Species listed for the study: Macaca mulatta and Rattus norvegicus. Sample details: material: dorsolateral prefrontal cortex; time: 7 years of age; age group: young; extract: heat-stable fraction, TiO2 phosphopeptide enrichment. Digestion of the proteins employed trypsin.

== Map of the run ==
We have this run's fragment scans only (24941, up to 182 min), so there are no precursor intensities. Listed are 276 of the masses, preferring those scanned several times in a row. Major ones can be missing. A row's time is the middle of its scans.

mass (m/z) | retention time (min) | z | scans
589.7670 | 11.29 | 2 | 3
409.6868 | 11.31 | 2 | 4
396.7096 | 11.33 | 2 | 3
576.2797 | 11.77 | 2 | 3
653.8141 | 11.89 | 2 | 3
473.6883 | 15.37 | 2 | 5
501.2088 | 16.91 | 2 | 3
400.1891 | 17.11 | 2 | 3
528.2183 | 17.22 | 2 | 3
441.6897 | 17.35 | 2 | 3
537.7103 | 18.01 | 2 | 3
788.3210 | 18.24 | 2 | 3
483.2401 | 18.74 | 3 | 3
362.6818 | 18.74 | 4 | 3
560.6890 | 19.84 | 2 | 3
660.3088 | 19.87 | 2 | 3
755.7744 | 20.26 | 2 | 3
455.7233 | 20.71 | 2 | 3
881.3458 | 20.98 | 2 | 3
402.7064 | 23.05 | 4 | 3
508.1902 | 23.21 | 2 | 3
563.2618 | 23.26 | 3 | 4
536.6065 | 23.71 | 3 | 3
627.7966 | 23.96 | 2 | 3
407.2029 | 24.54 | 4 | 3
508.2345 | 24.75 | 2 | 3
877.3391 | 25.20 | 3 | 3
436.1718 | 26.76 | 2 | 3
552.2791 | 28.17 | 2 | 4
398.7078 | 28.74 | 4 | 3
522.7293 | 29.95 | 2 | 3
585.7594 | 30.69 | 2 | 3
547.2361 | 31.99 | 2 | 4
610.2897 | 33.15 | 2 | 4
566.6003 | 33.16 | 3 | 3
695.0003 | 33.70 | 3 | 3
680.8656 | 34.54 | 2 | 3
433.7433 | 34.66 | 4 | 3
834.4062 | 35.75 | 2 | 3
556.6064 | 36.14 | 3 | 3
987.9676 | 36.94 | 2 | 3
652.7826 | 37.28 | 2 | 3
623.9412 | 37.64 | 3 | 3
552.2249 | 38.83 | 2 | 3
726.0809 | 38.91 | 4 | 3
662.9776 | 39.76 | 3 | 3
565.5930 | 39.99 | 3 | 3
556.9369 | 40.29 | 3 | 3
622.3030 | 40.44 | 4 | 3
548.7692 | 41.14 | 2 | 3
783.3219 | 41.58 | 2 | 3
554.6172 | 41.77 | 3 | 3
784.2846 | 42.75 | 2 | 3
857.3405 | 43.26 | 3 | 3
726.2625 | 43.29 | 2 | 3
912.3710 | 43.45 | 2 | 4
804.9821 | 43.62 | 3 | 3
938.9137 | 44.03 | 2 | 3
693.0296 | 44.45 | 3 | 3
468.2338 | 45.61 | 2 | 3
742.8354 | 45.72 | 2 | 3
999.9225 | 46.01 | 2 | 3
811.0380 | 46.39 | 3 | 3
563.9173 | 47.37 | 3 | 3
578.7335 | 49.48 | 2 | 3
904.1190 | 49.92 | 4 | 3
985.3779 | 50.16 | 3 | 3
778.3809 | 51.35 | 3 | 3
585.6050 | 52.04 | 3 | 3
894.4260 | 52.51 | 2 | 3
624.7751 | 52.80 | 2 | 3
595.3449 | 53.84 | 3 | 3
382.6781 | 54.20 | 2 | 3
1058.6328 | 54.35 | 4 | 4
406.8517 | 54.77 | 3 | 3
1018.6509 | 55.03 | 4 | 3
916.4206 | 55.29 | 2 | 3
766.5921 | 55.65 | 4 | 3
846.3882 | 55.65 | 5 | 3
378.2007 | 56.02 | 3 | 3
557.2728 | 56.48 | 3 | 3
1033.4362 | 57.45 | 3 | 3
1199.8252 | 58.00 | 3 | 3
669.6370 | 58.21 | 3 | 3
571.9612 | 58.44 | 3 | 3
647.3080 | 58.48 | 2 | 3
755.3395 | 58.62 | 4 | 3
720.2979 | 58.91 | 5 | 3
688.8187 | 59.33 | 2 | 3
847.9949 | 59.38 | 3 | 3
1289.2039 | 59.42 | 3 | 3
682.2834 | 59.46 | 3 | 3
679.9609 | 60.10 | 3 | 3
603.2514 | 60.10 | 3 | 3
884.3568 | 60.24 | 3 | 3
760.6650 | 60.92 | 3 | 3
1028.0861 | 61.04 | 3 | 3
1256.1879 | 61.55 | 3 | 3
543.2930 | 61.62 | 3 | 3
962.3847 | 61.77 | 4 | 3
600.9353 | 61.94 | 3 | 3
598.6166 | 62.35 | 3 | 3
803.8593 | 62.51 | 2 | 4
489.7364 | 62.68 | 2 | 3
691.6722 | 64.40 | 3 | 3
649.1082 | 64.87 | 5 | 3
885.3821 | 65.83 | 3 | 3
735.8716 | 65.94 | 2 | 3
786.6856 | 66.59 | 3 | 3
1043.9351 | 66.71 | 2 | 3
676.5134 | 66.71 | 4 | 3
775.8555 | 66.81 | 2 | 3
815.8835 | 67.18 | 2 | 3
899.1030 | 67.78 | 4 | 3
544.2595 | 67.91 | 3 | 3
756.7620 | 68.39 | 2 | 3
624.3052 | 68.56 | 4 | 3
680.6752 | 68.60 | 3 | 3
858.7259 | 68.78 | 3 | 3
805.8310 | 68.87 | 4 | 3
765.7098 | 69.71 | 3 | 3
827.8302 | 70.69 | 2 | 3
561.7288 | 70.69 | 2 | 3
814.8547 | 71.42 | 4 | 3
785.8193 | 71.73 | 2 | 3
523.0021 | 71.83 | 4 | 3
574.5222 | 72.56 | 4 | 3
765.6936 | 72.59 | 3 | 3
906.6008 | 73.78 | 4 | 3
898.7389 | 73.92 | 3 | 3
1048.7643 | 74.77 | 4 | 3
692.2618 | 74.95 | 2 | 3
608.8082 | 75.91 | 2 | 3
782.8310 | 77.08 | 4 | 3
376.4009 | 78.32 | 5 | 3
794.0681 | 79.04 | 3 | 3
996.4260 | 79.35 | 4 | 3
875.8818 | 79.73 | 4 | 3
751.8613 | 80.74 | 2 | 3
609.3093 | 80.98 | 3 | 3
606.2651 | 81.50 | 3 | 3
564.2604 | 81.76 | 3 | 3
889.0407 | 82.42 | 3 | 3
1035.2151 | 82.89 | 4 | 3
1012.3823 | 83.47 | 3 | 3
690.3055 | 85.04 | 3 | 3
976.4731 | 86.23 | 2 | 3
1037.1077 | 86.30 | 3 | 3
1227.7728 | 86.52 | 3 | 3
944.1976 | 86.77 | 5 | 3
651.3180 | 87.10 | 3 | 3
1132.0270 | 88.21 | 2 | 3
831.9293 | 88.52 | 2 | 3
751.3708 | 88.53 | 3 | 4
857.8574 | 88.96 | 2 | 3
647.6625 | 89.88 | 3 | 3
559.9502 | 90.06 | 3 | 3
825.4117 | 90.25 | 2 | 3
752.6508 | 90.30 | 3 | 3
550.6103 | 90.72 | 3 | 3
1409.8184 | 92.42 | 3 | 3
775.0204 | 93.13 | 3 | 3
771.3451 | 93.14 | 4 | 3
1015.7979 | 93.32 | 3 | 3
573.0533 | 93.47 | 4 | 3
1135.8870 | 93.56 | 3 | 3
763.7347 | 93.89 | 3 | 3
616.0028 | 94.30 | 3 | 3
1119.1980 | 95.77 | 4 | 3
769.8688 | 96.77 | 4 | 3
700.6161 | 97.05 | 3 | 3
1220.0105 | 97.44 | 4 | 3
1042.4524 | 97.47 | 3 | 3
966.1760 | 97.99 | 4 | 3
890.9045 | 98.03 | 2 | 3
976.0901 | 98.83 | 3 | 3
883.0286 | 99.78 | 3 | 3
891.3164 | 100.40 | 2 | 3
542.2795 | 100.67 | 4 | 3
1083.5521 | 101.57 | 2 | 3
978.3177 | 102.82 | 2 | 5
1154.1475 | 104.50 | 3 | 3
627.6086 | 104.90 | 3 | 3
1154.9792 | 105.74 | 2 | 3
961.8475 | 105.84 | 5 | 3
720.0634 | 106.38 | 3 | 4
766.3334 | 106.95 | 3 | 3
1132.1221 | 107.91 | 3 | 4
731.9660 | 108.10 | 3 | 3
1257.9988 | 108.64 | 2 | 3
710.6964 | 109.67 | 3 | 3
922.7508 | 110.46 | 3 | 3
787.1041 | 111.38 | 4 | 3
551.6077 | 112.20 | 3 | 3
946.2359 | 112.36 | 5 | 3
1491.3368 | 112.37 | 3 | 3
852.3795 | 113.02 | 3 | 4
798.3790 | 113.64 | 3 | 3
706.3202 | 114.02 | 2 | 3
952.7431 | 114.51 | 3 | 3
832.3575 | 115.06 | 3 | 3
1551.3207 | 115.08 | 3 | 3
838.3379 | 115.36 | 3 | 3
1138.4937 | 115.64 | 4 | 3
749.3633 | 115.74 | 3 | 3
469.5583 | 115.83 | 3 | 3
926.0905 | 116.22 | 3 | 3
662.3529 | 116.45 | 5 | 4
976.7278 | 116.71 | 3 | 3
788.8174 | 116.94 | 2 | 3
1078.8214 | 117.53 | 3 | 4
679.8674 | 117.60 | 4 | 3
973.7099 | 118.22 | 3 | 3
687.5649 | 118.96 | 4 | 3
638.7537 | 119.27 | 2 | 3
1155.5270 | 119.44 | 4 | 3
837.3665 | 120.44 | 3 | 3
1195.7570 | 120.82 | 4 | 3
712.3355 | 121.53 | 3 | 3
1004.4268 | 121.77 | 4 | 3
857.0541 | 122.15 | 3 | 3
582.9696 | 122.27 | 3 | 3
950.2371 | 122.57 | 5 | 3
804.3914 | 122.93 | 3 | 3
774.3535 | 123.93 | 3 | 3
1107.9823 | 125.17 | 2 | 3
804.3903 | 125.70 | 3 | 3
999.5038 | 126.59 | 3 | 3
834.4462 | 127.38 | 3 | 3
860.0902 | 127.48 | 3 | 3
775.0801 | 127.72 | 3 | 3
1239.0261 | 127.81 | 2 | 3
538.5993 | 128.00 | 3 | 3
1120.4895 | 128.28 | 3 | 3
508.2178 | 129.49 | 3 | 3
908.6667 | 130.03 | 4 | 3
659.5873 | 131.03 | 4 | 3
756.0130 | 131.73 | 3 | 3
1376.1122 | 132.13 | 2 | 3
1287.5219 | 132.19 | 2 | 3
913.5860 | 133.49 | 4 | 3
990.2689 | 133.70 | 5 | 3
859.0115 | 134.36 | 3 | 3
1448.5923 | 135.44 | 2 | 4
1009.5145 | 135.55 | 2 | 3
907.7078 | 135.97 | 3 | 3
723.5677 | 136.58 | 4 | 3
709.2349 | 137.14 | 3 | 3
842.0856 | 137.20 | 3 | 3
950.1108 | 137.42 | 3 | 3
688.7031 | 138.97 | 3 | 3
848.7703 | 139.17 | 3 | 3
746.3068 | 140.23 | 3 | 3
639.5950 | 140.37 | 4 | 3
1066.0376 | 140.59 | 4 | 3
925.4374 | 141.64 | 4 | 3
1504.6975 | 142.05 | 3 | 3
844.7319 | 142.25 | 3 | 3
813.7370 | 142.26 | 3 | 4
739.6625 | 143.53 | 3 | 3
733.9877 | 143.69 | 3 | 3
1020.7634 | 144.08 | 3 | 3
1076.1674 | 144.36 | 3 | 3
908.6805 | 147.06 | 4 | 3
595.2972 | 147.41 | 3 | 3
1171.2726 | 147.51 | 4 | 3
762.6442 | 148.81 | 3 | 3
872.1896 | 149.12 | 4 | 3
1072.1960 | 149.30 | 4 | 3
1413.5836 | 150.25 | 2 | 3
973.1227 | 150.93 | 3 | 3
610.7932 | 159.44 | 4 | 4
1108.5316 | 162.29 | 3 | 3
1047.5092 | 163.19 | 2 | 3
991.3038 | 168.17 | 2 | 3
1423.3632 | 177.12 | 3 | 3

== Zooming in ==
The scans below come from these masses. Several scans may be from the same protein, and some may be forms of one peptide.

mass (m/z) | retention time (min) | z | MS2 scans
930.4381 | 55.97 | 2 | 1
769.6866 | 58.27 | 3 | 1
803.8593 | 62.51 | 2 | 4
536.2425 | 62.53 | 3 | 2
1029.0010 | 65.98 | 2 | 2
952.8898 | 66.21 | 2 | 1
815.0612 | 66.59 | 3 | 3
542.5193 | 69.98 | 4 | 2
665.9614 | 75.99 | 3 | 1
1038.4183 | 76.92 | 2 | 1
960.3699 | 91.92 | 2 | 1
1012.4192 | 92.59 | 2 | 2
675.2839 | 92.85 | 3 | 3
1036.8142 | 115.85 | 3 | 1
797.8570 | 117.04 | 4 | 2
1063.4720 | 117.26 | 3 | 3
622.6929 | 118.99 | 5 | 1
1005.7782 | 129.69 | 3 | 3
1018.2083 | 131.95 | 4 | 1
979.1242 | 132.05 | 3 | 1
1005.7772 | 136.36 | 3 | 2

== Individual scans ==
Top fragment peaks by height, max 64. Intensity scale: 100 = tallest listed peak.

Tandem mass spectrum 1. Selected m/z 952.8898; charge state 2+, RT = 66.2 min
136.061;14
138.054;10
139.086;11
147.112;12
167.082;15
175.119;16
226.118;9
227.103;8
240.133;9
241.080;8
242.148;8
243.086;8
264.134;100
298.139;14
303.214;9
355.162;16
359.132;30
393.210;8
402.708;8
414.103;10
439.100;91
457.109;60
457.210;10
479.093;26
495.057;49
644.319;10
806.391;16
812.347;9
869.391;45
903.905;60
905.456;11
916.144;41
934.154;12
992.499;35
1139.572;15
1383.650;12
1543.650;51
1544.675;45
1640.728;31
Ion assignments: y1 at 175.119 | y2 at 303.214 | y7 at 806.391 | y8 at 905.456 | y9 at 992.499 | y10 at 1139.572 | y12 at 1383.650 | y13 at 1543.650 | y14 at 1640.728 | y15++ at 869.391 | y14-NH3++ at 812.347 | b2-H3PO4 at 167.082 | b3-H3PO4 at 264.134 | parent-H3PO4++ at 903.905
Hits:
- S[Phospho]PPC[Carbamidomethyl]EDFSVTGESEKR	99%
Protein: Microtubule associated protein 1A (EGK_17426, G7MX09)

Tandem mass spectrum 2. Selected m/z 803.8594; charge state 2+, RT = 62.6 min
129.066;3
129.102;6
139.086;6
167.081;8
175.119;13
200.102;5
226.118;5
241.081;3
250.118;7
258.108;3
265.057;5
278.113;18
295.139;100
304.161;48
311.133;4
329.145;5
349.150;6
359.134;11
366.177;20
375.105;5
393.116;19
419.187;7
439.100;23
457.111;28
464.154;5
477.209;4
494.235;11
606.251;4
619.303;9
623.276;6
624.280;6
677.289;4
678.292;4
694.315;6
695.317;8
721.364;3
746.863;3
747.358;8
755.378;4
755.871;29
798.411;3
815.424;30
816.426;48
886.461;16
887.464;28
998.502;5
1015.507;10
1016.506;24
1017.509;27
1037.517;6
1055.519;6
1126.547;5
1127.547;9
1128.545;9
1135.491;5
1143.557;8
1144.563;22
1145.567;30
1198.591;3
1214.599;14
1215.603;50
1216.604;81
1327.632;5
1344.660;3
Ion assignments: y1 at 175.119 | y2 at 304.161 | y3 at 419.187 | y5 at 619.303 | y7 at 815.424 | y8 at 886.461 | y9 at 1015.507 | y10 at 1143.557 | y11 at 1214.599 | b2 at 265.057 | b3 at 393.116 | b4 at 464.154 | b2-H3PO4 at 167.081 | b3-H3PO4 at 295.139 | b3-H2O at 375.105 | b4-H3PO4 at 366.177 | b5-H3PO4 at 494.235 | b6-H3PO4 at 623.276 | b7-H3PO4 at 694.315 | AQE-H2O internal at 311.133 | AQE internal at 329.145
Hits:
- S[Phospho]PQAQEAPVSIDER	99%
Protein: Microtubule associated protein 1A (EGK_17426, G7MX09)

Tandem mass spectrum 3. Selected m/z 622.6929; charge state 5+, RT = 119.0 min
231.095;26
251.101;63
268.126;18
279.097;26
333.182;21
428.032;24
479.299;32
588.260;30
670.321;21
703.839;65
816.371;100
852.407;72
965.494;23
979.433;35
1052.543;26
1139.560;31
Ion assignments: y4 at 479.299 | y7 at 852.407 | y8 at 965.494 | y10 at 1139.560 | b2 at 231.095 | b6 at 588.260 | b8 at 816.371 | b9 at 979.433 | y13-H3PO4++ at 703.839 | DY-CO internal at 251.101 | DY internal at 279.097
Hits:
- TEATQGLDYVPSAGTIS[Phospho]PTSSLEEDKGFK with an M+1 precursor	80%
- TEATQGLDYVPSAGTISPT[Phospho]SSLEEDKGFK with an M+1 precursor	5%
Too few site-determining ions to place the modification firmly.
Protein: Microtubule associated protein 1A (EGK_17426, G7MX09)

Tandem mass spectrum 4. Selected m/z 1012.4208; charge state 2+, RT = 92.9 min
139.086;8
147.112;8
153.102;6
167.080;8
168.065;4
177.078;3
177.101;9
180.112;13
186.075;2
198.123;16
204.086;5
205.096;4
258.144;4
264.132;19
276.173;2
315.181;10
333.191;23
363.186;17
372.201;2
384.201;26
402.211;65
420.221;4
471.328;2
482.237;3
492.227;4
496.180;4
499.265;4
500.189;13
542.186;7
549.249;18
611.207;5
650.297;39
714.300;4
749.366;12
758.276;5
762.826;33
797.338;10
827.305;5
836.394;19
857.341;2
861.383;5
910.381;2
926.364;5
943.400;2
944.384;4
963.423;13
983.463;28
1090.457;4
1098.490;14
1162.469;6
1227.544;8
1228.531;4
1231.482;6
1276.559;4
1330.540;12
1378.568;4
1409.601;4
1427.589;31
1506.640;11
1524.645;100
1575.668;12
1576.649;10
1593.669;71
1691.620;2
Ion assignments: y1 at 147.112 | y3 at 363.186 | y4 at 492.227 | y5 at 549.249 | y6 at 650.297 | y7 at 749.366 | y8 at 836.394 | y9 at 983.463 | y10 at 1098.490 | y11 at 1227.544 | b2 at 276.173 | y2-H2O at 258.144 | b8-H3PO4 at 943.400 | b9-H3PO4 at 1090.457 | b11-H3PO4 at 1276.559 | parent-H3PO4++ at 963.423
Hits:
- FKS[Phospho]PPC[Carbamidomethyl]EDFSVTGESEK	99%
Protein: Microtubule associated protein 1A (EGK_17426, G7MX09)

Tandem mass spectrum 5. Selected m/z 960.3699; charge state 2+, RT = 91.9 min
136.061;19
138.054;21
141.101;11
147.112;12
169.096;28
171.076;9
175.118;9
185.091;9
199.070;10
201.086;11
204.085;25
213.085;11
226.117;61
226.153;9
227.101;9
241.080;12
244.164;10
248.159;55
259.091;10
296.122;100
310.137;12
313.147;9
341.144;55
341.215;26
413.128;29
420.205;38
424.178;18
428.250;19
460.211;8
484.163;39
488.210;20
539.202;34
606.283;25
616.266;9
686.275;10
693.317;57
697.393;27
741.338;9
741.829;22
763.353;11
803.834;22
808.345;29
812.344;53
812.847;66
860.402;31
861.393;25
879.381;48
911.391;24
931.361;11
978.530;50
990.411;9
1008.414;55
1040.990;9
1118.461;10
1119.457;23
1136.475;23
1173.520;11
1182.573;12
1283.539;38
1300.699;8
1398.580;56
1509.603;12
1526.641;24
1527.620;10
Ion assignments: y1 at 147.112 | y2 at 248.159 | y4 at 420.205 | y5 at 606.283 | y6 at 693.317 | y7 at 808.345 | y8 at 879.381 | y9 at 1008.414 | y10 at 1136.475 | y11 at 1283.539 | y12 at 1398.580 | y13 at 1526.641 | y14++ at 812.344 | y9-H2O at 990.411 | y10-H2O at 1118.461 | y10-NH3 at 1119.457 | y13-NH3 at 1509.603 | y14-NH3++ at 803.834 | b2-H3PO4 at 199.070 | b3-H3PO4 at 296.122 | b4-H3PO4 at 424.178 | b5-H3PO4 at 539.202 | b6-H3PO4 at 686.275 | EA internal at 201.086 | PQ internal at 226.117 | EP internal at 227.101 | PQD internal at 341.144 | PQDF internal at 488.210 | PQDFQ internal at 616.266 | y14++ isotope at 812.847
Hits:
- S[Phospho]EPQDFQEADSWGDTK	99%
Protein: Microtubule associated protein 1A (EGK_17426, G7MX09)

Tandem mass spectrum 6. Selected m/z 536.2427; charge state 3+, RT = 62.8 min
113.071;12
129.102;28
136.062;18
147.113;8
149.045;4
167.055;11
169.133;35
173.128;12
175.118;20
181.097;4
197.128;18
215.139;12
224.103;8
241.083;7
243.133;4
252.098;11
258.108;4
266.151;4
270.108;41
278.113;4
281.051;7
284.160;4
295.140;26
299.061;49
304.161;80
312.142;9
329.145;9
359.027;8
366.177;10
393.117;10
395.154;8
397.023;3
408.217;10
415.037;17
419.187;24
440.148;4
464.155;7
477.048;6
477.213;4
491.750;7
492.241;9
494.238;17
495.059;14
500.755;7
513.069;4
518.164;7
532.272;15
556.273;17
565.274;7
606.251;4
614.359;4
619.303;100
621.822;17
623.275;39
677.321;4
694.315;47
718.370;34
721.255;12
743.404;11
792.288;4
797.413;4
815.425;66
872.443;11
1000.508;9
Same neutral mass as scan 2, at another charge and at about the same time. Recurring here: that scan's b3, b4, y1, y2, y3, y5 and y7.
Ion assignments: y1 at 175.118 | y2 at 304.161 | y3 at 419.187 | y4 at 532.272 | y5 at 619.303 | y6 at 718.370 | y7 at 815.425 | y7++ at 408.217 | b3 at 393.117 | b4 at 464.155 | b6 at 721.255 | b7 at 792.288 | y7-H2O at 797.413 | b3-H3PO4 at 295.140 | b4-H3PO4 at 366.177 | b5-H3PO4 at 494.238 | b6-H3PO4 at 623.275 | b7-H3PO4 at 694.315 | PV-CO internal at 169.133 | PV internal at 197.128 | QE internal at 258.108 | PVS-H2O internal at 266.151 | PVS internal at 284.160 | AQE internal at 329.145
Hits:
- S[Phospho]PQAQEAPVSIDER	99%
Protein: Microtubule associated protein 1A (EGK_17426, G7MX09)

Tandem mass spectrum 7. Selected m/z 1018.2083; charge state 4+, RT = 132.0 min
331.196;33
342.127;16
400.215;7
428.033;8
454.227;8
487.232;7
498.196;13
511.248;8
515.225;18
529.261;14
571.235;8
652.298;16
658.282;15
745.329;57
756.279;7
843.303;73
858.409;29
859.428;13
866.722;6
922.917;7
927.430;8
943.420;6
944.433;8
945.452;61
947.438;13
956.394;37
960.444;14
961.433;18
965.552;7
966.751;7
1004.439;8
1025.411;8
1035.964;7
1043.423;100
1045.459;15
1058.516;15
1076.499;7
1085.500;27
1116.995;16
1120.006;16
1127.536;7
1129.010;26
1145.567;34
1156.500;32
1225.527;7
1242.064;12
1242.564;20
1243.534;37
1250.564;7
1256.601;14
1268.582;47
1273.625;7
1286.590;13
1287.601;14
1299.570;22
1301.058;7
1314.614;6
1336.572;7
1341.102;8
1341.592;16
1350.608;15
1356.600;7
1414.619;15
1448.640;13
Ion assignments: y3 at 331.196 | y4 at 498.196 | y6 at 756.279 | y7 at 843.303 | y8 at 956.394 | y9 at 1043.423 | y10 at 1156.500 | y11 at 1243.534 | y32+++ at 1242.564 | b5 at 515.225 | b11 at 1286.590 | b15++ at 922.917 | b17++ at 1035.964 | b18++ at 1085.500 | b19++ at 1129.010 | b21++ at 1242.064 | b22++ at 1299.570 | b22+++ at 866.722 | b28+++ at 1076.499 | y4-H3PO4 at 400.215 | y5-H3PO4 at 529.261 | y8-H3PO4 at 858.409 | y9-H3PO4 at 945.452 | y9-H2O at 1025.411 | y10-H3PO4 at 1058.516 | y11-H3PO4 at 1145.567 | y11-H2O at 1225.527 | y12-H3PO4 at 1273.625 | b11-H2O at 1268.582 | b19-H2O++ at 1120.006 | b23-H2O++ at 1341.102 | b23-NH3++ at 1341.592 | b25-H2O++ at 1448.640 | a5 at 487.232 | PED internal at 342.127 | PEDTQ internal at 571.235 | PC[Carbamidomethyl]GLTE internal at 658.282 | b11 isotope at 1287.601
Hits:
- SPC[Carbamidomethyl]GLTEQYLHTDRWPEVSPEDTQSLSLSEES[Phospho]PSK	95%
Protein: Microtubule associated protein 1A (EGK_17426, G7MX09)

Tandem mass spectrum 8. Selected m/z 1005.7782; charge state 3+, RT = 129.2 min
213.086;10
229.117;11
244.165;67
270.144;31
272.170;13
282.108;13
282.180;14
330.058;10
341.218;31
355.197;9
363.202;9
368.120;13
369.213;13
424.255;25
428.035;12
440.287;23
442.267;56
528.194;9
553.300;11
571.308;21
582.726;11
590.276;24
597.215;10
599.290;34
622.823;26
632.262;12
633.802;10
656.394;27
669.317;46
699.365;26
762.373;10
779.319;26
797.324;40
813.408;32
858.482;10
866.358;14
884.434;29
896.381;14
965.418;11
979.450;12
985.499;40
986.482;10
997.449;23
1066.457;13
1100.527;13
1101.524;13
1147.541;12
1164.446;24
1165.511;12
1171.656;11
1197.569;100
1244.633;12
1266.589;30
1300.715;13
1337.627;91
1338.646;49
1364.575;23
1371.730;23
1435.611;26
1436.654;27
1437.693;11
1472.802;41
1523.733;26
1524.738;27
Ion assignments: y2 at 244.165 | y4 at 442.267 | y5 at 571.308 | y6 at 699.365 | y7 at 813.408 | y8 at 884.434 | y9 at 985.499 | y10 at 1100.527 | y11 at 1197.569 | y11++ at 599.290 | y12 at 1364.575 | y13 at 1435.611 | b3 at 368.120 | y4-H2O at 424.255 | y5-H2O at 553.300 | y11-H2O++ at 590.276 | y12-H3PO4 at 1266.589 | y12-H3PO4++ at 633.802 | y13-H3PO4 at 1337.627 | y13-H3PO4++ at 669.317 | y15-H3PO4 at 1523.733 | y15-H3PO4++ at 762.373 | b3-H3PO4 at 270.144 | b8-H3PO4 at 797.324 | b10-H3PO4 at 997.449 | b11-H2O at 1164.446 | PD internal at 213.086 | PDDAE internal at 528.194 | y10 isotope at 1101.524 | y15-H3PO4 isotope at 1524.738
Hits:
- SLS[Phospho]PDDAESLSVLSVAS[Phospho]PDTANQEPTPK	80%
- S[Phospho]LSPDDAESLSVLSVAS[Phospho]PDTANQEPTPK	15%
Too few site-determining ions to place the modification firmly.
Protein: Microtubule associated protein 1A (EGK_17426, G7MX09)

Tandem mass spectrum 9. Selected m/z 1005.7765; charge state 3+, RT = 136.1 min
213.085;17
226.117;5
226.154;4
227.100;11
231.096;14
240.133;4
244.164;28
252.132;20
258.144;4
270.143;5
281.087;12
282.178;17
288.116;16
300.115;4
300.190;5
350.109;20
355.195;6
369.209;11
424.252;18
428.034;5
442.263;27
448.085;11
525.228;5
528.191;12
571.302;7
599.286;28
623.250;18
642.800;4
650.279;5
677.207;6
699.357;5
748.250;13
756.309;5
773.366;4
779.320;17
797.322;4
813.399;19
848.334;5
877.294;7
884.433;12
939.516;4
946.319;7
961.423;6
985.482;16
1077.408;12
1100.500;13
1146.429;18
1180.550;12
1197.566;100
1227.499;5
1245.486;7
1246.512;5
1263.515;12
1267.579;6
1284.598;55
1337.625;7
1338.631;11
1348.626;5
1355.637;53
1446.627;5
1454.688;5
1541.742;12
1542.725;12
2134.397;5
Ion assignments: y2 at 244.164 | y4 at 442.263 | y5 at 571.302 | y6 at 699.357 | y7 at 813.399 | y8 at 884.433 | y9 at 985.482 | y10 at 1100.500 | y11 at 1197.566 | y11++ at 599.286 | y12 at 1284.598 | y12++ at 642.800 | y13 at 1355.637 | y14 at 1454.688 | y15 at 1541.742 | b2 at 281.087 | b3 at 448.085 | y2-H2O at 226.154 | y4-H2O at 424.252 | y11-NH3 at 1180.550 | y12-NH3 at 1267.579 | y13-H2O at 1337.625 | b3-H3PO4 at 350.109 | b6-H3PO4 at 677.207 | b7-H3PO4 at 748.250 | b8-H3PO4 at 877.294 | b10-H3PO4 at 1077.408 | b12-H3PO4 at 1263.515 | PD internal at 213.085 | EP internal at 227.100 | SVA-H2O internal at 240.133 | SVA internal at 258.144 | LSV-H2O internal at 282.178 | AES internal at 288.116 | SPD internal at 300.115 | LSV internal at 300.190 | VASP internal at 355.195 | PDDAE internal at 528.191 | y13-H2O isotope at 1338.631
Hits:
- S[Phospho]LS[Phospho]PDDAESLSVLSVASPDTANQEPTPK	85%
- SLS[Phospho]PDDAES[Phospho]LSVLSVASPDTANQEPTPK	5%
Too few site-determining ions to place the modification firmly.
Protein: Microtubule associated protein 1A (EGK_17426, G7MX09)

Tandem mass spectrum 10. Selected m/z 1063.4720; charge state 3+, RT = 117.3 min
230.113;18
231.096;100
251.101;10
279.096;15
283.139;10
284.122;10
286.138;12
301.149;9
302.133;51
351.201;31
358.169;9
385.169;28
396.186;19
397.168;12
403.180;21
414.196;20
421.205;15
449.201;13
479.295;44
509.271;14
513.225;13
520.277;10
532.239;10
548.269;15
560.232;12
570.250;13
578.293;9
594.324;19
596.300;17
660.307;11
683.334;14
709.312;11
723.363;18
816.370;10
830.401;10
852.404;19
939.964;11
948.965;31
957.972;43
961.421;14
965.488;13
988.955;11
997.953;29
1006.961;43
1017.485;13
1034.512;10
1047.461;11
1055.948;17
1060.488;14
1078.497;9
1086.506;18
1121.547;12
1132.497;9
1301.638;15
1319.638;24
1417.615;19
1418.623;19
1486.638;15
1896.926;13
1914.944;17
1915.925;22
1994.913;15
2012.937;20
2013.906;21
Ion assignments: y3 at 351.201 | y4 at 479.295 | y5 at 594.324 | y6 at 723.363 | y7 at 852.404 | y8 at 965.488 | y12 at 1417.615 | y12++ at 709.312 | y19++ at 1055.948 | b2 at 231.096 | b3 at 302.133 | b4 at 403.180 | b8 at 816.370 | b10 at 1078.497 | y9-H3PO4 at 1034.512 | y10-H3PO4 at 1121.547 | y12-H3PO4 at 1319.638 | y13-H3PO4 at 1486.638 | y19-H3PO4++ at 1006.961 | b3-H2O at 284.122 | b4-H2O at 385.169 | b5-H2O at 513.225 | b6-H2O at 570.250 | b7-H2O at 683.334 | b9-H2O at 961.421 | b10-H2O at 1060.488 | TQ internal at 230.113 | DY-CO internal at 251.101 | DY internal at 279.096 | ATQ-H2O internal at 283.139 | GLD internal at 286.138 | ATQ internal at 301.149 | ATQG internal at 358.169 | QGLD internal at 414.196 | GLDY internal at 449.201 | y12 isotope at 1418.623
Hits:
- TEATQGLDYVPSAGTIS[Phospho]PTSS[Phospho]LEEDKGFK	90%
Protein: Microtubule associated protein 1A (EGK_17426, G7MX09)

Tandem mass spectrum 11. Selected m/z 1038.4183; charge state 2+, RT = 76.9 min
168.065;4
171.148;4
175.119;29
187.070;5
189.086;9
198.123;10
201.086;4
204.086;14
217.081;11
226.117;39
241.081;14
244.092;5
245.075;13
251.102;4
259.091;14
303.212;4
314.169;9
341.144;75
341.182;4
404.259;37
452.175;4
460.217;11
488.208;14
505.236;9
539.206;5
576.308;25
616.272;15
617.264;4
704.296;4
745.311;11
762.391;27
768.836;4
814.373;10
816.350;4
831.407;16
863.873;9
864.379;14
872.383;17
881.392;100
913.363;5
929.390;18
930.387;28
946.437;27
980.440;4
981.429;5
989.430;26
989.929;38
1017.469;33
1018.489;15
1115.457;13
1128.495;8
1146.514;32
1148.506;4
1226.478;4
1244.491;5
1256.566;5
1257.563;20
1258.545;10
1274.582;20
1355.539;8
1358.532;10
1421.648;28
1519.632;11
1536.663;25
Against scan 5, this peptide measures about 156.10 Da heavier. Moved by the same mass: scan 5's y1 to 303.212 (y2 here), y2 to 404.259 (y3 here), y4 to 576.308 (y5 here), y5 to 762.391 (y6 here).
Ion assignments: y1 at 175.119 | y2 at 303.212 | y3 at 404.259 | y5 at 576.308 | y6 at 762.391 | y7 at 929.390 | y9 at 1115.457 | y10 at 1244.491 | y12 at 1519.632 | y15++ at 930.387 | b2 at 217.081 | b6 at 704.296 | y7-H3PO4 at 831.407 | y8-H3PO4 at 946.437 | y9-H3PO4 at 1017.469 | y10-H3PO4 at 1146.514 | y10-H2O at 1226.478 | y11-H3PO4 at 1274.582 | y11-NH3 at 1355.539 | y12-H3PO4 at 1421.648 | y13-H3PO4 at 1536.663 | y13-H3PO4++ at 768.836 | y15-H3PO4++ at 881.392 | b5-H2O at 539.206 | a2 at 189.086 | parent-H3PO4++ at 989.430 | AD internal at 187.070 | PQ-CO internal at 198.123 | EA internal at 201.086 | PQ internal at 226.117 | QD internal at 244.092 | PQD internal at 341.144 | PQDFQ internal at 616.272 | PQDFQE internal at 745.311 | parent-H3PO4++ isotope at 989.929
Hits:
- SEPQDFQEADS[Phospho]WGDTKR	99%
Protein: Microtubule associated protein 1A (EGK_17426, G7MX09)

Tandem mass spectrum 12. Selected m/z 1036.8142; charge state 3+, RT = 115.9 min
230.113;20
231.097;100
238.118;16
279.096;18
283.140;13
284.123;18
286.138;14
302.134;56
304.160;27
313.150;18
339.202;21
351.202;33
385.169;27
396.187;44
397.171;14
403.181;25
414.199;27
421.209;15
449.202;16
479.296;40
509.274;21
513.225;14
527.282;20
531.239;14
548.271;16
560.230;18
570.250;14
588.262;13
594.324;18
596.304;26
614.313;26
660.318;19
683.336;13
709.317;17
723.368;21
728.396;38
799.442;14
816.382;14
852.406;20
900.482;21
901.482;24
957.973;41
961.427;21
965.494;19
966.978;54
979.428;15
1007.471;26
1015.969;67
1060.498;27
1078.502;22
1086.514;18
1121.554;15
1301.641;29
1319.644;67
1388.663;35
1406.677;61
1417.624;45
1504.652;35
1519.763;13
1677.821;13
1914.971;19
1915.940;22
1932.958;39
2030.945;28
Against scan 10, the neutral mass is about 79.97 Da lighter. Shared peaks include that scan's y3, y4, y5, y6, y7, y8, y12 and y12++. Shifted by that mass, divided by the ion's charge: scan 10's y19++ to 1015.969.
Ion assignments: y3 at 351.202 | y4 at 479.296 | y5 at 594.324 | y6 at 723.368 | y7 at 852.406 | y8 at 965.494 | y12 at 1417.624 | y12++ at 709.317 | y13 at 1504.652 | y19 at 2030.945 | y19++ at 1015.969 | b2 at 231.097 | b3 at 302.134 | b4 at 403.181 | b5 at 531.239 | b6 at 588.262 | b9 at 979.428 | b10 at 1078.502 | y10-H3PO4 at 1121.554 | y12-H3PO4 at 1319.644 | y13-H3PO4 at 1406.677 | y14-H3PO4 at 1519.763 | y16-H3PO4 at 1677.821 | y19-H3PO4 at 1932.958 | y19-H3PO4++ at 966.978 | b3-H2O at 284.123 | b4-H2O at 385.169 | b5-H2O at 513.225 | b6-H2O at 570.250 | b7-H2O at 683.336 | b9-H2O at 961.427 | b10-H2O at 1060.498 | TQ internal at 230.113 | DY internal at 279.096 | GLD internal at 286.138 | PSAG internal at 313.150 | QGLD internal at 414.199 | GLDY internal at 449.202 | PSAGTI internal at 527.282
Hits:
- TEATQGLDYVPSAGTISPTSS[Phospho]LEEDKGFK	55%
- TEATQGLDYVPSAGTISPTS[Phospho]SLEEDKGFK	40%
- TEATQGLDYVPSAGTISPT[Phospho]SSLEEDKGFK	5%
Too few site-determining ions to place the modification firmly.
Protein: Microtubule associated protein 1A (EGK_17426, G7MX09)

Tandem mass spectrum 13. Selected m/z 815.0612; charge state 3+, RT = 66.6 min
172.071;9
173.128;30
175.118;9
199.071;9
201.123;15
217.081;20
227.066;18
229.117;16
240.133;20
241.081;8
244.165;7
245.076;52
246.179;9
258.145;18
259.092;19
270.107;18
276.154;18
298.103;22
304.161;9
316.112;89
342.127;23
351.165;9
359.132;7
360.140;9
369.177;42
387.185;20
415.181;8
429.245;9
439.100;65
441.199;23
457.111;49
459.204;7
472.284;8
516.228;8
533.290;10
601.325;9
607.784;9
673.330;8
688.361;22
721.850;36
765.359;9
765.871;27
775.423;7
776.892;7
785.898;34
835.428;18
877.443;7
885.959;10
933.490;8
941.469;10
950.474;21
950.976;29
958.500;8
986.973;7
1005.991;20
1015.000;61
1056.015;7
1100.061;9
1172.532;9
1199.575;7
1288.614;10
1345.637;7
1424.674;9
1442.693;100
Ion assignments: y2 at 276.154 | y4 at 533.290 | y6 at 775.423 | y8 at 933.490 | y11 at 1288.614 | y12 at 1345.637 | y12++ at 673.330 | y13 at 1442.693 | y13++ at 721.850 | y14++ at 785.898 | y15++ at 835.428 | y16++ at 885.959 | y17++ at 950.474 | y18++ at 1015.000 | y20++ at 1100.061 | b2 at 245.076 | b3 at 316.112 | b4 at 415.181 | y2-H2O at 258.145 | y3-H2O at 387.185 | y13-H2O at 1424.674 | y14-H2O++ at 776.892 | y16-NH3++ at 877.443 | y17-H2O++ at 941.469 | y18-H2O++ at 1005.991 | y19-NH3++ at 1056.015 | b2-H2O at 227.066 | b3-H2O at 298.103 | a2 at 217.081 | TV-CO internal at 173.128 | TV internal at 201.123 | VE internal at 229.117 | EE-H2O internal at 241.081 | EE internal at 259.092 | EET-H2O internal at 342.127 | EET internal at 360.140 | VEET internal at 459.204 | EKEE internal at 516.228 | y17++ isotope at 950.976
Hits:
- EDAVEETVKPGPEEGTLEKEEK	99%
Protein: Microtubule associated protein 1A (EGK_17426, G7MX09)

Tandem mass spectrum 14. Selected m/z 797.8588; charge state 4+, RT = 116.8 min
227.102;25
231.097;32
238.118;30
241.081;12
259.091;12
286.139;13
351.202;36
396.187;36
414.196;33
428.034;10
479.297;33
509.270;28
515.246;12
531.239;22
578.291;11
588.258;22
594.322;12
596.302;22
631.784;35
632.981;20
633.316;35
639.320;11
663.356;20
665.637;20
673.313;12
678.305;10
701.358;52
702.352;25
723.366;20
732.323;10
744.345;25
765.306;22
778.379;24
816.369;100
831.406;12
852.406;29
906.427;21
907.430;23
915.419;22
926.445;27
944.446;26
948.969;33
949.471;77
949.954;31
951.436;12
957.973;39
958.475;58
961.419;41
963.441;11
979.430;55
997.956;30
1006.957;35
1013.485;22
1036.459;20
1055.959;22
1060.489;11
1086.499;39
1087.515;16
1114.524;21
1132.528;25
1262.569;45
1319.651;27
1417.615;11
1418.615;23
Ion assignments: y3 at 351.202 | y4 at 479.297 | y5 at 594.322 | y6 at 723.366 | y7 at 852.406 | y12 at 1417.615 | y19++ at 1055.959 | b2 at 231.097 | b5 at 531.239 | b6 at 588.258 | b8 at 816.369 | b9 at 979.430 | b12 at 1262.569 | y12-H3PO4 at 1319.651 | y19-H3PO4++ at 1006.957 | b9-H2O at 961.419 | b10-H2O at 1060.489 | a9 at 951.436 | GLD internal at 286.139 | QGLD internal at 414.196
Hits:
- TEATQGLDYVPSAGTIS[Phospho]PTSS[Phospho]LEEDKGFK	25%
- TEATQGLDYVPSAGTIS[Phospho]PTS[Phospho]SLEEDKGFK	20%
- TEATQGLDYVPSAGTIS[Phospho]PT[Phospho]SSLEEDKGFK	10%
- TEATQGLDYVPSAGT[Phospho]ISPTSS[Phospho]LEEDKGFK	5%
Too few site-determining ions to place the modification firmly.
Protein: Microtubule associated protein 1A (EGK_17426, G7MX09), if the peptide is right

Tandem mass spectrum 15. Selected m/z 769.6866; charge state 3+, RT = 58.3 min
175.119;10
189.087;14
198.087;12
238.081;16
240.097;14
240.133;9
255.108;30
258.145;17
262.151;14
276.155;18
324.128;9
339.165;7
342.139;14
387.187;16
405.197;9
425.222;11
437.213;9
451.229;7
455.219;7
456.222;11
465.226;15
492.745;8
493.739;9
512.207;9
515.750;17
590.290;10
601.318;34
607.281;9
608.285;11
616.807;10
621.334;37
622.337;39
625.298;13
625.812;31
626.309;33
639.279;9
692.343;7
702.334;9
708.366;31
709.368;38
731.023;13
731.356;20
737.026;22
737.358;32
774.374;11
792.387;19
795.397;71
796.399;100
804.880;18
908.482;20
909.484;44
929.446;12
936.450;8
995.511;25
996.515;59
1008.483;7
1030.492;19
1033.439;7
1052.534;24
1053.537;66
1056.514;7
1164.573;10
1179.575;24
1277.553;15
Ion assignments: y2 at 276.155 | y3 at 405.197 | y5 at 601.318 | y8 at 1033.439 | y10 at 1277.553 | y10++ at 639.279 | b4 at 339.165 | b9 at 792.387 | b10 at 929.446 | b10++ at 465.226 | b11 at 1030.492 | b11++ at 515.750 | y2-H2O at 258.145 | y3-H2O at 387.187 | y10-H3PO4 at 1179.575 | y10-H3PO4++ at 590.290 | y20-H3PO4++ at 1056.514 | b9-H2O at 774.374 | b10-H2O++ at 456.222 | b16-H3PO4++ at 804.880 | parent-H3PO4+++ at 737.026 | THTP internal at 437.213 | parent-H3PO4+++ isotope at 737.358
Hits:
- PPSGPPSATHTPFHQS[Phospho]PVEEK	99%
Protein: Microtubule associated protein 1A (EGK_17426, G7MX09)

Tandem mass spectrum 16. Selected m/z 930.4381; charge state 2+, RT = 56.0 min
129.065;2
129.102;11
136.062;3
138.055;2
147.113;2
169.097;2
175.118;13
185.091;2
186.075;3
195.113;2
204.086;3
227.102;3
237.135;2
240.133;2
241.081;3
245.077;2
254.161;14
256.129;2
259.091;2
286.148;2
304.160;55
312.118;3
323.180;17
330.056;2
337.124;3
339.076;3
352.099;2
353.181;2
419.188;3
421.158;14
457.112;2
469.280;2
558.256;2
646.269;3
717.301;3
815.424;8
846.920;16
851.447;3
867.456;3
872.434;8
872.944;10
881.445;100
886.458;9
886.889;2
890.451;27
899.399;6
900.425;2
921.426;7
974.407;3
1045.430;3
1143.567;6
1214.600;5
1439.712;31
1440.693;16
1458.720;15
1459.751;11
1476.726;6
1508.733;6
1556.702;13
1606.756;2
Compared with scan 6, this peptide measures about 253.16 Da heavier. Shared peaks include scan 6's y1, y2, y3 and y7. Shifted by that mass: scan 6's b3 to 646.269 (b5 here), b4 to 717.301 (b6 here), b6 to 974.407 (b8 here).
Ion assignments: y1 at 175.118 | y2 at 304.160 | y3 at 419.188 | y7 at 815.424 | y8 at 886.458 | y10 at 1143.567 | y11 at 1214.600 | y13 at 1439.712 | b2 at 254.161 | b3 at 421.158 | b5 at 646.269 | b6 at 717.301 | b8 at 974.407 | b14 at 1556.702 | y2-H2O at 286.148 | y14-H3PO4 at 1508.733 | b2-NH3 at 237.135 | b3-H3PO4 at 323.180 | b14-H3PO4 at 1458.720 | parent-H3PO4++ at 881.445 | parent-H2O++ at 921.426 | AP internal at 169.097 | DE internal at 245.077
Hits:
- PRS[Phospho]PQAQEAPVSIDER	99%
Protein: Microtubule associated protein 1A (EGK_17426, G7MX09)

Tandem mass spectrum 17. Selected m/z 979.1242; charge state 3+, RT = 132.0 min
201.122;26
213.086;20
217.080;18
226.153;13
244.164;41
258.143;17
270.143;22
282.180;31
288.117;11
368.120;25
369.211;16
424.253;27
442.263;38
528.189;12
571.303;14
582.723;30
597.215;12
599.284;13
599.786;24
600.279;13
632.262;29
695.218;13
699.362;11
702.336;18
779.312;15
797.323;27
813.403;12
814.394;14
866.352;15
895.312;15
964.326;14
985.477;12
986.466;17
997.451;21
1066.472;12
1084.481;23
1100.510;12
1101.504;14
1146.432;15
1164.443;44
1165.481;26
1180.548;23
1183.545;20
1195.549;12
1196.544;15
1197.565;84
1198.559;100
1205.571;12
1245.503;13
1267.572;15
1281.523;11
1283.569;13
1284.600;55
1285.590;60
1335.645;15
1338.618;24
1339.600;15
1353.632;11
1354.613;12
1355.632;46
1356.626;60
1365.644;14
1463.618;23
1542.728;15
Relative to scan 9, this peptide measures about 79.96 Da lighter. Shared peaks include scan 9's y6, y7, y9, y10, y11, y11++, y12 and y13. Moved by the same mass: that scan's b3 to 368.120.
Ion assignments: y2 at 244.164 | y4 at 442.263 | y5 at 571.303 | y6 at 699.362 | y7 at 813.403 | y9 at 985.477 | y10 at 1100.510 | y11 at 1197.565 | y11++ at 599.284 | y12 at 1284.600 | y13 at 1355.632 | b2 at 201.122 | b3 at 368.120 | b6 at 695.218 | b12 at 1281.523 | y2-H2O at 226.153 | y4-H2O at 424.253 | y11-NH3 at 1180.548 | y12-NH3 at 1267.572 | y13-NH3 at 1338.618 | b3-H3PO4 at 270.143 | b8-H3PO4 at 797.323 | b9-H2O at 964.326 | b11-H3PO4 at 1084.481 | b11-H2O at 1164.443 | b12-H3PO4 at 1183.545 | b14-H2O at 1463.618 | PD internal at 213.086 | ES internal at 217.080 | SVA internal at 258.143 | AES internal at 288.117 | PDDAE internal at 528.189 | y11 isotope at 1198.559 | y13 isotope at 1356.626
Hits:
- SLS[Phospho]PDDAESLSVLSVASPDTANQEPTPK	95%
Protein: Microtubule associated protein 1A (EGK_17426, G7MX09)

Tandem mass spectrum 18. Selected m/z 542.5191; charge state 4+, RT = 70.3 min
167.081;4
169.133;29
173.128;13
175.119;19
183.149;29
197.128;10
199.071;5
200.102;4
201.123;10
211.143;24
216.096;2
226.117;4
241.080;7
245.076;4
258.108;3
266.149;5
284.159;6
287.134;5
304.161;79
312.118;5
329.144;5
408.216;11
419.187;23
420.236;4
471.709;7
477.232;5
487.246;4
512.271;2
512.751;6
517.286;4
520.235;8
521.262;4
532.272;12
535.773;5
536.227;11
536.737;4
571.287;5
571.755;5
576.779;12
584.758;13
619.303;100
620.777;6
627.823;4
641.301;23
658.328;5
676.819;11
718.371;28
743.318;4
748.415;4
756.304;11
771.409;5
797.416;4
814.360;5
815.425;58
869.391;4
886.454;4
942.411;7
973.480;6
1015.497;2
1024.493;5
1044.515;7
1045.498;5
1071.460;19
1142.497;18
Relative to scan 16, this peptide measures about 307.19 Da heavier. The peaks in common include that scan's y1, y2, y3, y7 and y8. Moved by the same mass: that scan's b6 to 1024.493 (b9 here).
Ion assignments: y1 at 175.119 | y2 at 304.161 | y3 at 419.187 | y4 at 532.272 | y5 at 619.303 | y6 at 718.371 | y7 at 815.425 | y7++ at 408.216 | y8 at 886.454 | y9 at 1015.497 | b2 at 211.143 | b8++ at 477.232 | b9 at 1024.493 | b9++ at 512.751 | b10++ at 576.779 | b11++ at 641.301 | b12++ at 676.819 | y2-NH3 at 287.134 | y7-H2O at 797.416 | a2 at 183.149 | PV-CO internal at 169.133 | SI-CO internal at 173.128 | PV internal at 197.128 | QA internal at 200.102 | SI internal at 201.123 | PQ internal at 226.117 | DE internal at 245.076 | QE internal at 258.108 | PVS-H2O internal at 266.149 | PVS internal at 284.159 | AQE internal at 329.144 | PVSID internal at 512.271 | PPRS[Phospho]PQ internal at 743.318
Hits:
- LPPPRS[Phospho]PQAQEAPVSIDER	99%
Protein: Microtubule associated protein 1A (EGK_17426, G7MX09)

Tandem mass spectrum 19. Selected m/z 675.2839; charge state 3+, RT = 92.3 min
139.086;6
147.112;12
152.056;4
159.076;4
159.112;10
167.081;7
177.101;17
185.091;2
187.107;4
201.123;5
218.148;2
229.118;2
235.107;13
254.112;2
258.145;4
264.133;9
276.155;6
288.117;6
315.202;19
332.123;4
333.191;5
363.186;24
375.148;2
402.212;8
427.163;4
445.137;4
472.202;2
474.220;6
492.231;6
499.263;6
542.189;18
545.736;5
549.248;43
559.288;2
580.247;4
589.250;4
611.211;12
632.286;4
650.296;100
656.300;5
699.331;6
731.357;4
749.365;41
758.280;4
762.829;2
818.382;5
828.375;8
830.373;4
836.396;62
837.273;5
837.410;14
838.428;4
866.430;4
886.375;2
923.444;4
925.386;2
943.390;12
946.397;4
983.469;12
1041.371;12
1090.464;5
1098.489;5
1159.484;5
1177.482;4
The same neutral mass as scan 4, at another charge. The peaks in common include that scan's y3, y4, y5, y6, y7, y8, y9 and y10.
Ion assignments: y1 at 147.112 | y2 at 276.155 | y3 at 363.186 | y4 at 492.231 | y5 at 549.248 | y6 at 650.296 | y7 at 749.365 | y8 at 836.396 | y9 at 983.469 | y10 at 1098.489 | b8 at 1041.371 | y2-H2O at 258.145 | y4-H2O at 474.220 | y6-H2O at 632.286 | y7-H2O at 731.357 | y8-H2O at 818.382 | b6-H3PO4 at 699.331 | b7-H3PO4 at 828.375 | b8-H3PO4 at 943.390 | b8-H3PO4++ at 472.202 | b9-H3PO4 at 1090.464 | b9-H3PO4++ at 545.736 | b10-H3PO4++ at 589.250 | TG internal at 159.076 | SV-CO internal at 159.112 | SV internal at 187.107 | VT internal at 201.123 | FS internal at 235.107 | TGE internal at 288.117 | TGES internal at 375.148
Hits:
- FKS[Phospho]PPC[Carbamidomethyl]EDFSVTGESEK	99%
Protein: Microtubule associated protein 1A (EGK_17426, G7MX09)

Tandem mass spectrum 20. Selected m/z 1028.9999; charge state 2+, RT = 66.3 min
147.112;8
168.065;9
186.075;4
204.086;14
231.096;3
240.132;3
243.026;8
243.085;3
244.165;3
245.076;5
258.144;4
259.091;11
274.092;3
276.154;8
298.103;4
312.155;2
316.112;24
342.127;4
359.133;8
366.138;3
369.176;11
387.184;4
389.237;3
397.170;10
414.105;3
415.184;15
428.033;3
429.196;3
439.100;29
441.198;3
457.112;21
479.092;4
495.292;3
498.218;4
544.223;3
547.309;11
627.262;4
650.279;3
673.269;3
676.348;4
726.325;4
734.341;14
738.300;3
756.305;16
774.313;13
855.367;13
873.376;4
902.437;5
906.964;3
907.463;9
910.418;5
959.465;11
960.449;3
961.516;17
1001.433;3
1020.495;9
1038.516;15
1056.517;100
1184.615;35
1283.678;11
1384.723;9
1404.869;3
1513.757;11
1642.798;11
Relative to scan 13, the neutral mass is about 386.18 Da lighter. Shared peaks include that scan's b2, b3, b4 and y2. Moved by the same mass: that scan's y4 to 147.112 (y1 here), y6 to 389.237 (y3 here), y8 to 547.309 (y5 here), y11 to 902.437 (y8 here), y12 to 959.465 (y9 here).
Ion assignments: y1 at 147.112 | y2 at 276.154 | y3 at 389.237 | y5 at 547.309 | y6 at 676.348 | y8 at 902.437 | y9 at 959.465 | y10 at 1056.517 | y11 at 1184.615 | y12 at 1283.678 | y13 at 1384.723 | y14 at 1513.757 | y15 at 1642.798 | y17++ at 906.964 | b2 at 245.076 | b3 at 316.112 | b4 at 415.184 | b5 at 544.223 | b6 at 673.269 | b7 at 774.313 | b8 at 873.376 | y2-H2O at 258.144 | y10-H2O at 1038.516 | b3-H2O at 298.103 | b4-H2O at 397.170 | b7-H2O at 756.305 | b8-H2O at 855.367 | a4 at 387.184 | parent-NH3++ at 1020.495 | ET internal at 231.096 | EE internal at 259.091 | AVEE internal at 429.196
Hits:
- EDAVEETVKPGPEEGTLEK	99%
Protein: Microtubule associated protein 1A (EGK_17426, G7MX09)

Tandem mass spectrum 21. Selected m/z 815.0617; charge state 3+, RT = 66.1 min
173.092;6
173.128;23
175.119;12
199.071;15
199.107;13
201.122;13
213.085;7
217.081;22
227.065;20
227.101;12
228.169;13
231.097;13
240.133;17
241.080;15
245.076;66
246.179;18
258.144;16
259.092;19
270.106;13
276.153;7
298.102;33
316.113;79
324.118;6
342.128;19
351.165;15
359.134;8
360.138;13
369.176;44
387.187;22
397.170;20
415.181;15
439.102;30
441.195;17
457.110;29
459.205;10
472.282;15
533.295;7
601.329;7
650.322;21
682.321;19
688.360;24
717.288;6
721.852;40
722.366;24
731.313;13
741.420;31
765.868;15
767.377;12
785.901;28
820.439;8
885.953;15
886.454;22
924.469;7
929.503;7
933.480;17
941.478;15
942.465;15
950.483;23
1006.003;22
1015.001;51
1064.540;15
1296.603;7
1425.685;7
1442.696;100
Same precursor as scan 13. Recurring here: that scan's y4, y8, y13, y13++, y14++, y16++, y17++ and y18++.
Ion assignments: y2 at 276.153 | y4 at 533.295 | y8 at 933.480 | y13 at 1442.696 | y13++ at 721.852 | y14++ at 785.901 | y16++ at 885.953 | y17++ at 950.483 | y18++ at 1015.001 | y19++ at 1064.540 | b2 at 245.076 | b3 at 316.113 | b4 at 415.181 | y2-H2O at 258.144 | y3-H2O at 387.187 | y13-NH3 at 1425.685 | y17-H2O++ at 941.478 | y18-H2O++ at 1006.003 | b2-H2O at 227.065 | b3-H2O at 298.102 | b4-H2O at 397.170 | b13-H2O++ at 682.321 | a2 at 217.081 | TV-CO internal at 173.128 | PE-CO internal at 199.107 | TV internal at 201.122 | ET-H2O internal at 213.085 | PE internal at 227.101 | VK internal at 228.169 | ET internal at 231.097 | EE-H2O internal at 241.080 | EE internal at 259.092 | EET-H2O internal at 342.128 | EET internal at 360.138 | VEET internal at 459.205 | y16++ isotope at 886.454
Hits:
- EDAVEETVKPGPEEGTLEKEEK	90%
Protein: Microtubule associated protein 1A (EGK_17426, G7MX09)

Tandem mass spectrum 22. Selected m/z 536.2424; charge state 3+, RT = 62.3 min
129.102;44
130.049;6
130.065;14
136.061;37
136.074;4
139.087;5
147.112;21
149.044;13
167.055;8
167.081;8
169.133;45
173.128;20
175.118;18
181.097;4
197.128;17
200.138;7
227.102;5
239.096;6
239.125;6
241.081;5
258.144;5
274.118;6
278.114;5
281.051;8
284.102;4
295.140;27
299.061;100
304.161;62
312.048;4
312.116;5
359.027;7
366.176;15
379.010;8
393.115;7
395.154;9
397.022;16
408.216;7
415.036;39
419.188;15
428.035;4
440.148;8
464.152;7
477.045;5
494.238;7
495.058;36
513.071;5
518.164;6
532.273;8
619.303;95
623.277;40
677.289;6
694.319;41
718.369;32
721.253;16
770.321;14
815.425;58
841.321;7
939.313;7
The same precursor as scan 6. Recurring here: that scan's y1, y2, y3, y4, y5, y6, y7 and y7++.
Ion assignments: y1 at 175.118 | y2 at 304.161 | y3 at 419.188 | y4 at 532.273 | y5 at 619.303 | y6 at 718.369 | y7 at 815.425 | y7++ at 408.216 | b3 at 393.115 | b4 at 464.152 | b6 at 721.253 | b2-H3PO4 at 167.081 | b3-H3PO4 at 295.140 | b4-H3PO4 at 366.176 | b5-H3PO4 at 494.238 | b6-H3PO4 at 623.277 | b7-H3PO4 at 694.319 | PV-CO internal at 169.133 | PV internal at 197.128
Hits:
- S[Phospho]PQAQEAPVSIDER	99%
Protein: Microtubule associated protein 1A (EGK_17426, G7MX09)

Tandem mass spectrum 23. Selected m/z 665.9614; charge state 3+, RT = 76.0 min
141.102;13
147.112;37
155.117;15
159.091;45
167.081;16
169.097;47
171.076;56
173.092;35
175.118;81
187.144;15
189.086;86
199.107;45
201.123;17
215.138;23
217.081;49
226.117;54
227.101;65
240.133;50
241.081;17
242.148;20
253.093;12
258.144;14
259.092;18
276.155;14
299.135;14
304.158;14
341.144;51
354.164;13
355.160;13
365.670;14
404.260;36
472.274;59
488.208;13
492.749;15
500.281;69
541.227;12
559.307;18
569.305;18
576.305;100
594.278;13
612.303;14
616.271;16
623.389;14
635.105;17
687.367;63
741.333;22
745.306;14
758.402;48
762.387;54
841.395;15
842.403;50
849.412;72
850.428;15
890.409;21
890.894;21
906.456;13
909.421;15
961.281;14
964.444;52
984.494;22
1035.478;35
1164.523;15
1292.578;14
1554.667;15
Relative to scan 11, the neutral mass is about 79.96 Da lighter. Shared peaks include scan 11's b2, y1, y3, y5 and y6. Moved by the same mass: scan 11's y7 to 849.412, y9 to 1035.478, y10 to 1164.523.
Ion assignments: y1 at 175.118 | y3 at 404.260 | y5 at 576.305 | y6 at 762.387 | y7 at 849.412 | y8 at 964.444 | y9 at 1035.478 | y10 at 1164.523 | y11 at 1292.578 | y13 at 1554.667 | b2 at 217.081 | a2 at 189.086 | PQD internal at 341.144 | EPQ internal at 355.160 | PQDFQ internal at 616.271 | W immonium at 159.091
Hits:
- SEPQDFQEADSWGDTKR	99%
Protein: Microtubule associated protein 1A (EGK_17426, G7MX09)

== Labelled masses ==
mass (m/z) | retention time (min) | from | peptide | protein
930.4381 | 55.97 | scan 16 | PRS[Phospho]PQAQEAPVSIDER | Microtubule associated protein 1A (G7MX09)
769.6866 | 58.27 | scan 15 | PPSGPPSATHTPFHQS[Phospho]PVEEK | Microtubule associated protein 1A (G7MX09)
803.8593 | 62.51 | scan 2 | S[Phospho]PQAQEAPVSIDER | Microtubule associated protein 1A (G7MX09)
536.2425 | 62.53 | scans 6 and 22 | S[Phospho]PQAQEAPVSIDER | Microtubule associated protein 1A (G7MX09)
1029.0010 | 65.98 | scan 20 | EDAVEETVKPGPEEGTLEK | Microtubule associated protein 1A (G7MX09)
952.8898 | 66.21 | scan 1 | S[Phospho]PPC[Carbamidomethyl]EDFSVTGESEKR | Microtubule associated protein 1A (G7MX09)
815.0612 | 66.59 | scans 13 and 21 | EDAVEETVKPGPEEGTLEKEEK | Microtubule associated protein 1A (G7MX09)
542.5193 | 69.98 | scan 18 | LPPPRS[Phospho]PQAQEAPVSIDER | Microtubule associated protein 1A (G7MX09)
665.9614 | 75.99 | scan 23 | SEPQDFQEADSWGDTKR | Microtubule associated protein 1A (G7MX09)
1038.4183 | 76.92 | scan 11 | SEPQDFQEADS[Phospho]WGDTKR | Microtubule associated protein 1A (G7MX09)
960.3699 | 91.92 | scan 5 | S[Phospho]EPQDFQEADSWGDTK | Microtubule associated protein 1A (G7MX09)
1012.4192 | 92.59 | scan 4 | FKS[Phospho]PPC[Carbamidomethyl]EDFSVTGESEK | Microtubule associated protein 1A (G7MX09)
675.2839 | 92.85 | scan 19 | FKS[Phospho]PPC[Carbamidomethyl]EDFSVTGESEK | Microtubule associated protein 1A (G7MX09)
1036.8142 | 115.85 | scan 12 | TEATQGLDYVPSAGTISPTSS[Phospho]LEEDKGFK (site uncertain) | Microtubule associated protein 1A (G7MX09)
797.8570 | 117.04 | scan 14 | TEATQGLDYVPSAGTIS[Phospho]PTSS[Phospho]LEEDKGFK (only a guess) | Microtubule associated protein 1A (G7MX09), if the peptide is right
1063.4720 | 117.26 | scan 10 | TEATQGLDYVPSAGTIS[Phospho]PTSS[Phospho]LEEDKGFK | Microtubule associated protein 1A (G7MX09)
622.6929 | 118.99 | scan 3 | TEATQGLDYVPSAGTIS[Phospho]PTSSLEEDKGFK with an M+1 precursor (site uncertain) | Microtubule associated protein 1A (G7MX09)
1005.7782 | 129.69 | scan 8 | SLS[Phospho]PDDAESLSVLSVAS[Phospho]PDTANQEPTPK (site uncertain) | Microtubule associated protein 1A (G7MX09)
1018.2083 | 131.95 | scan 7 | SPC[Carbamidomethyl]GLTEQYLHTDRWPEVSPEDTQSLSLSEES[Phospho]PSK | Microtubule associated protein 1A (G7MX09)
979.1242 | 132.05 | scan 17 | SLS[Phospho]PDDAESLSVLSVASPDTANQEPTPK | Microtubule associated protein 1A (G7MX09)
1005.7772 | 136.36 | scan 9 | S[Phospho]LS[Phospho]PDDAESLSVLSVASPDTANQEPTPK (site uncertain) | Microtubule associated protein 1A (G7MX09)

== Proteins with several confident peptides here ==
- Scans 1, 2, 3, 4, 5, 6, 7, 8, 9, 10, 11, 12, 13, 15, 16, 17, 18, 19, 20, 21, 22 and 23: 13 peptides of Microtubule associated protein 1A (EGK_17426, G7MX09). These scans cover residues 1118-1162, 1236-1273, 1280-1320 and 1382-1444 of its 2992 residues. Scan 14 may belong here too.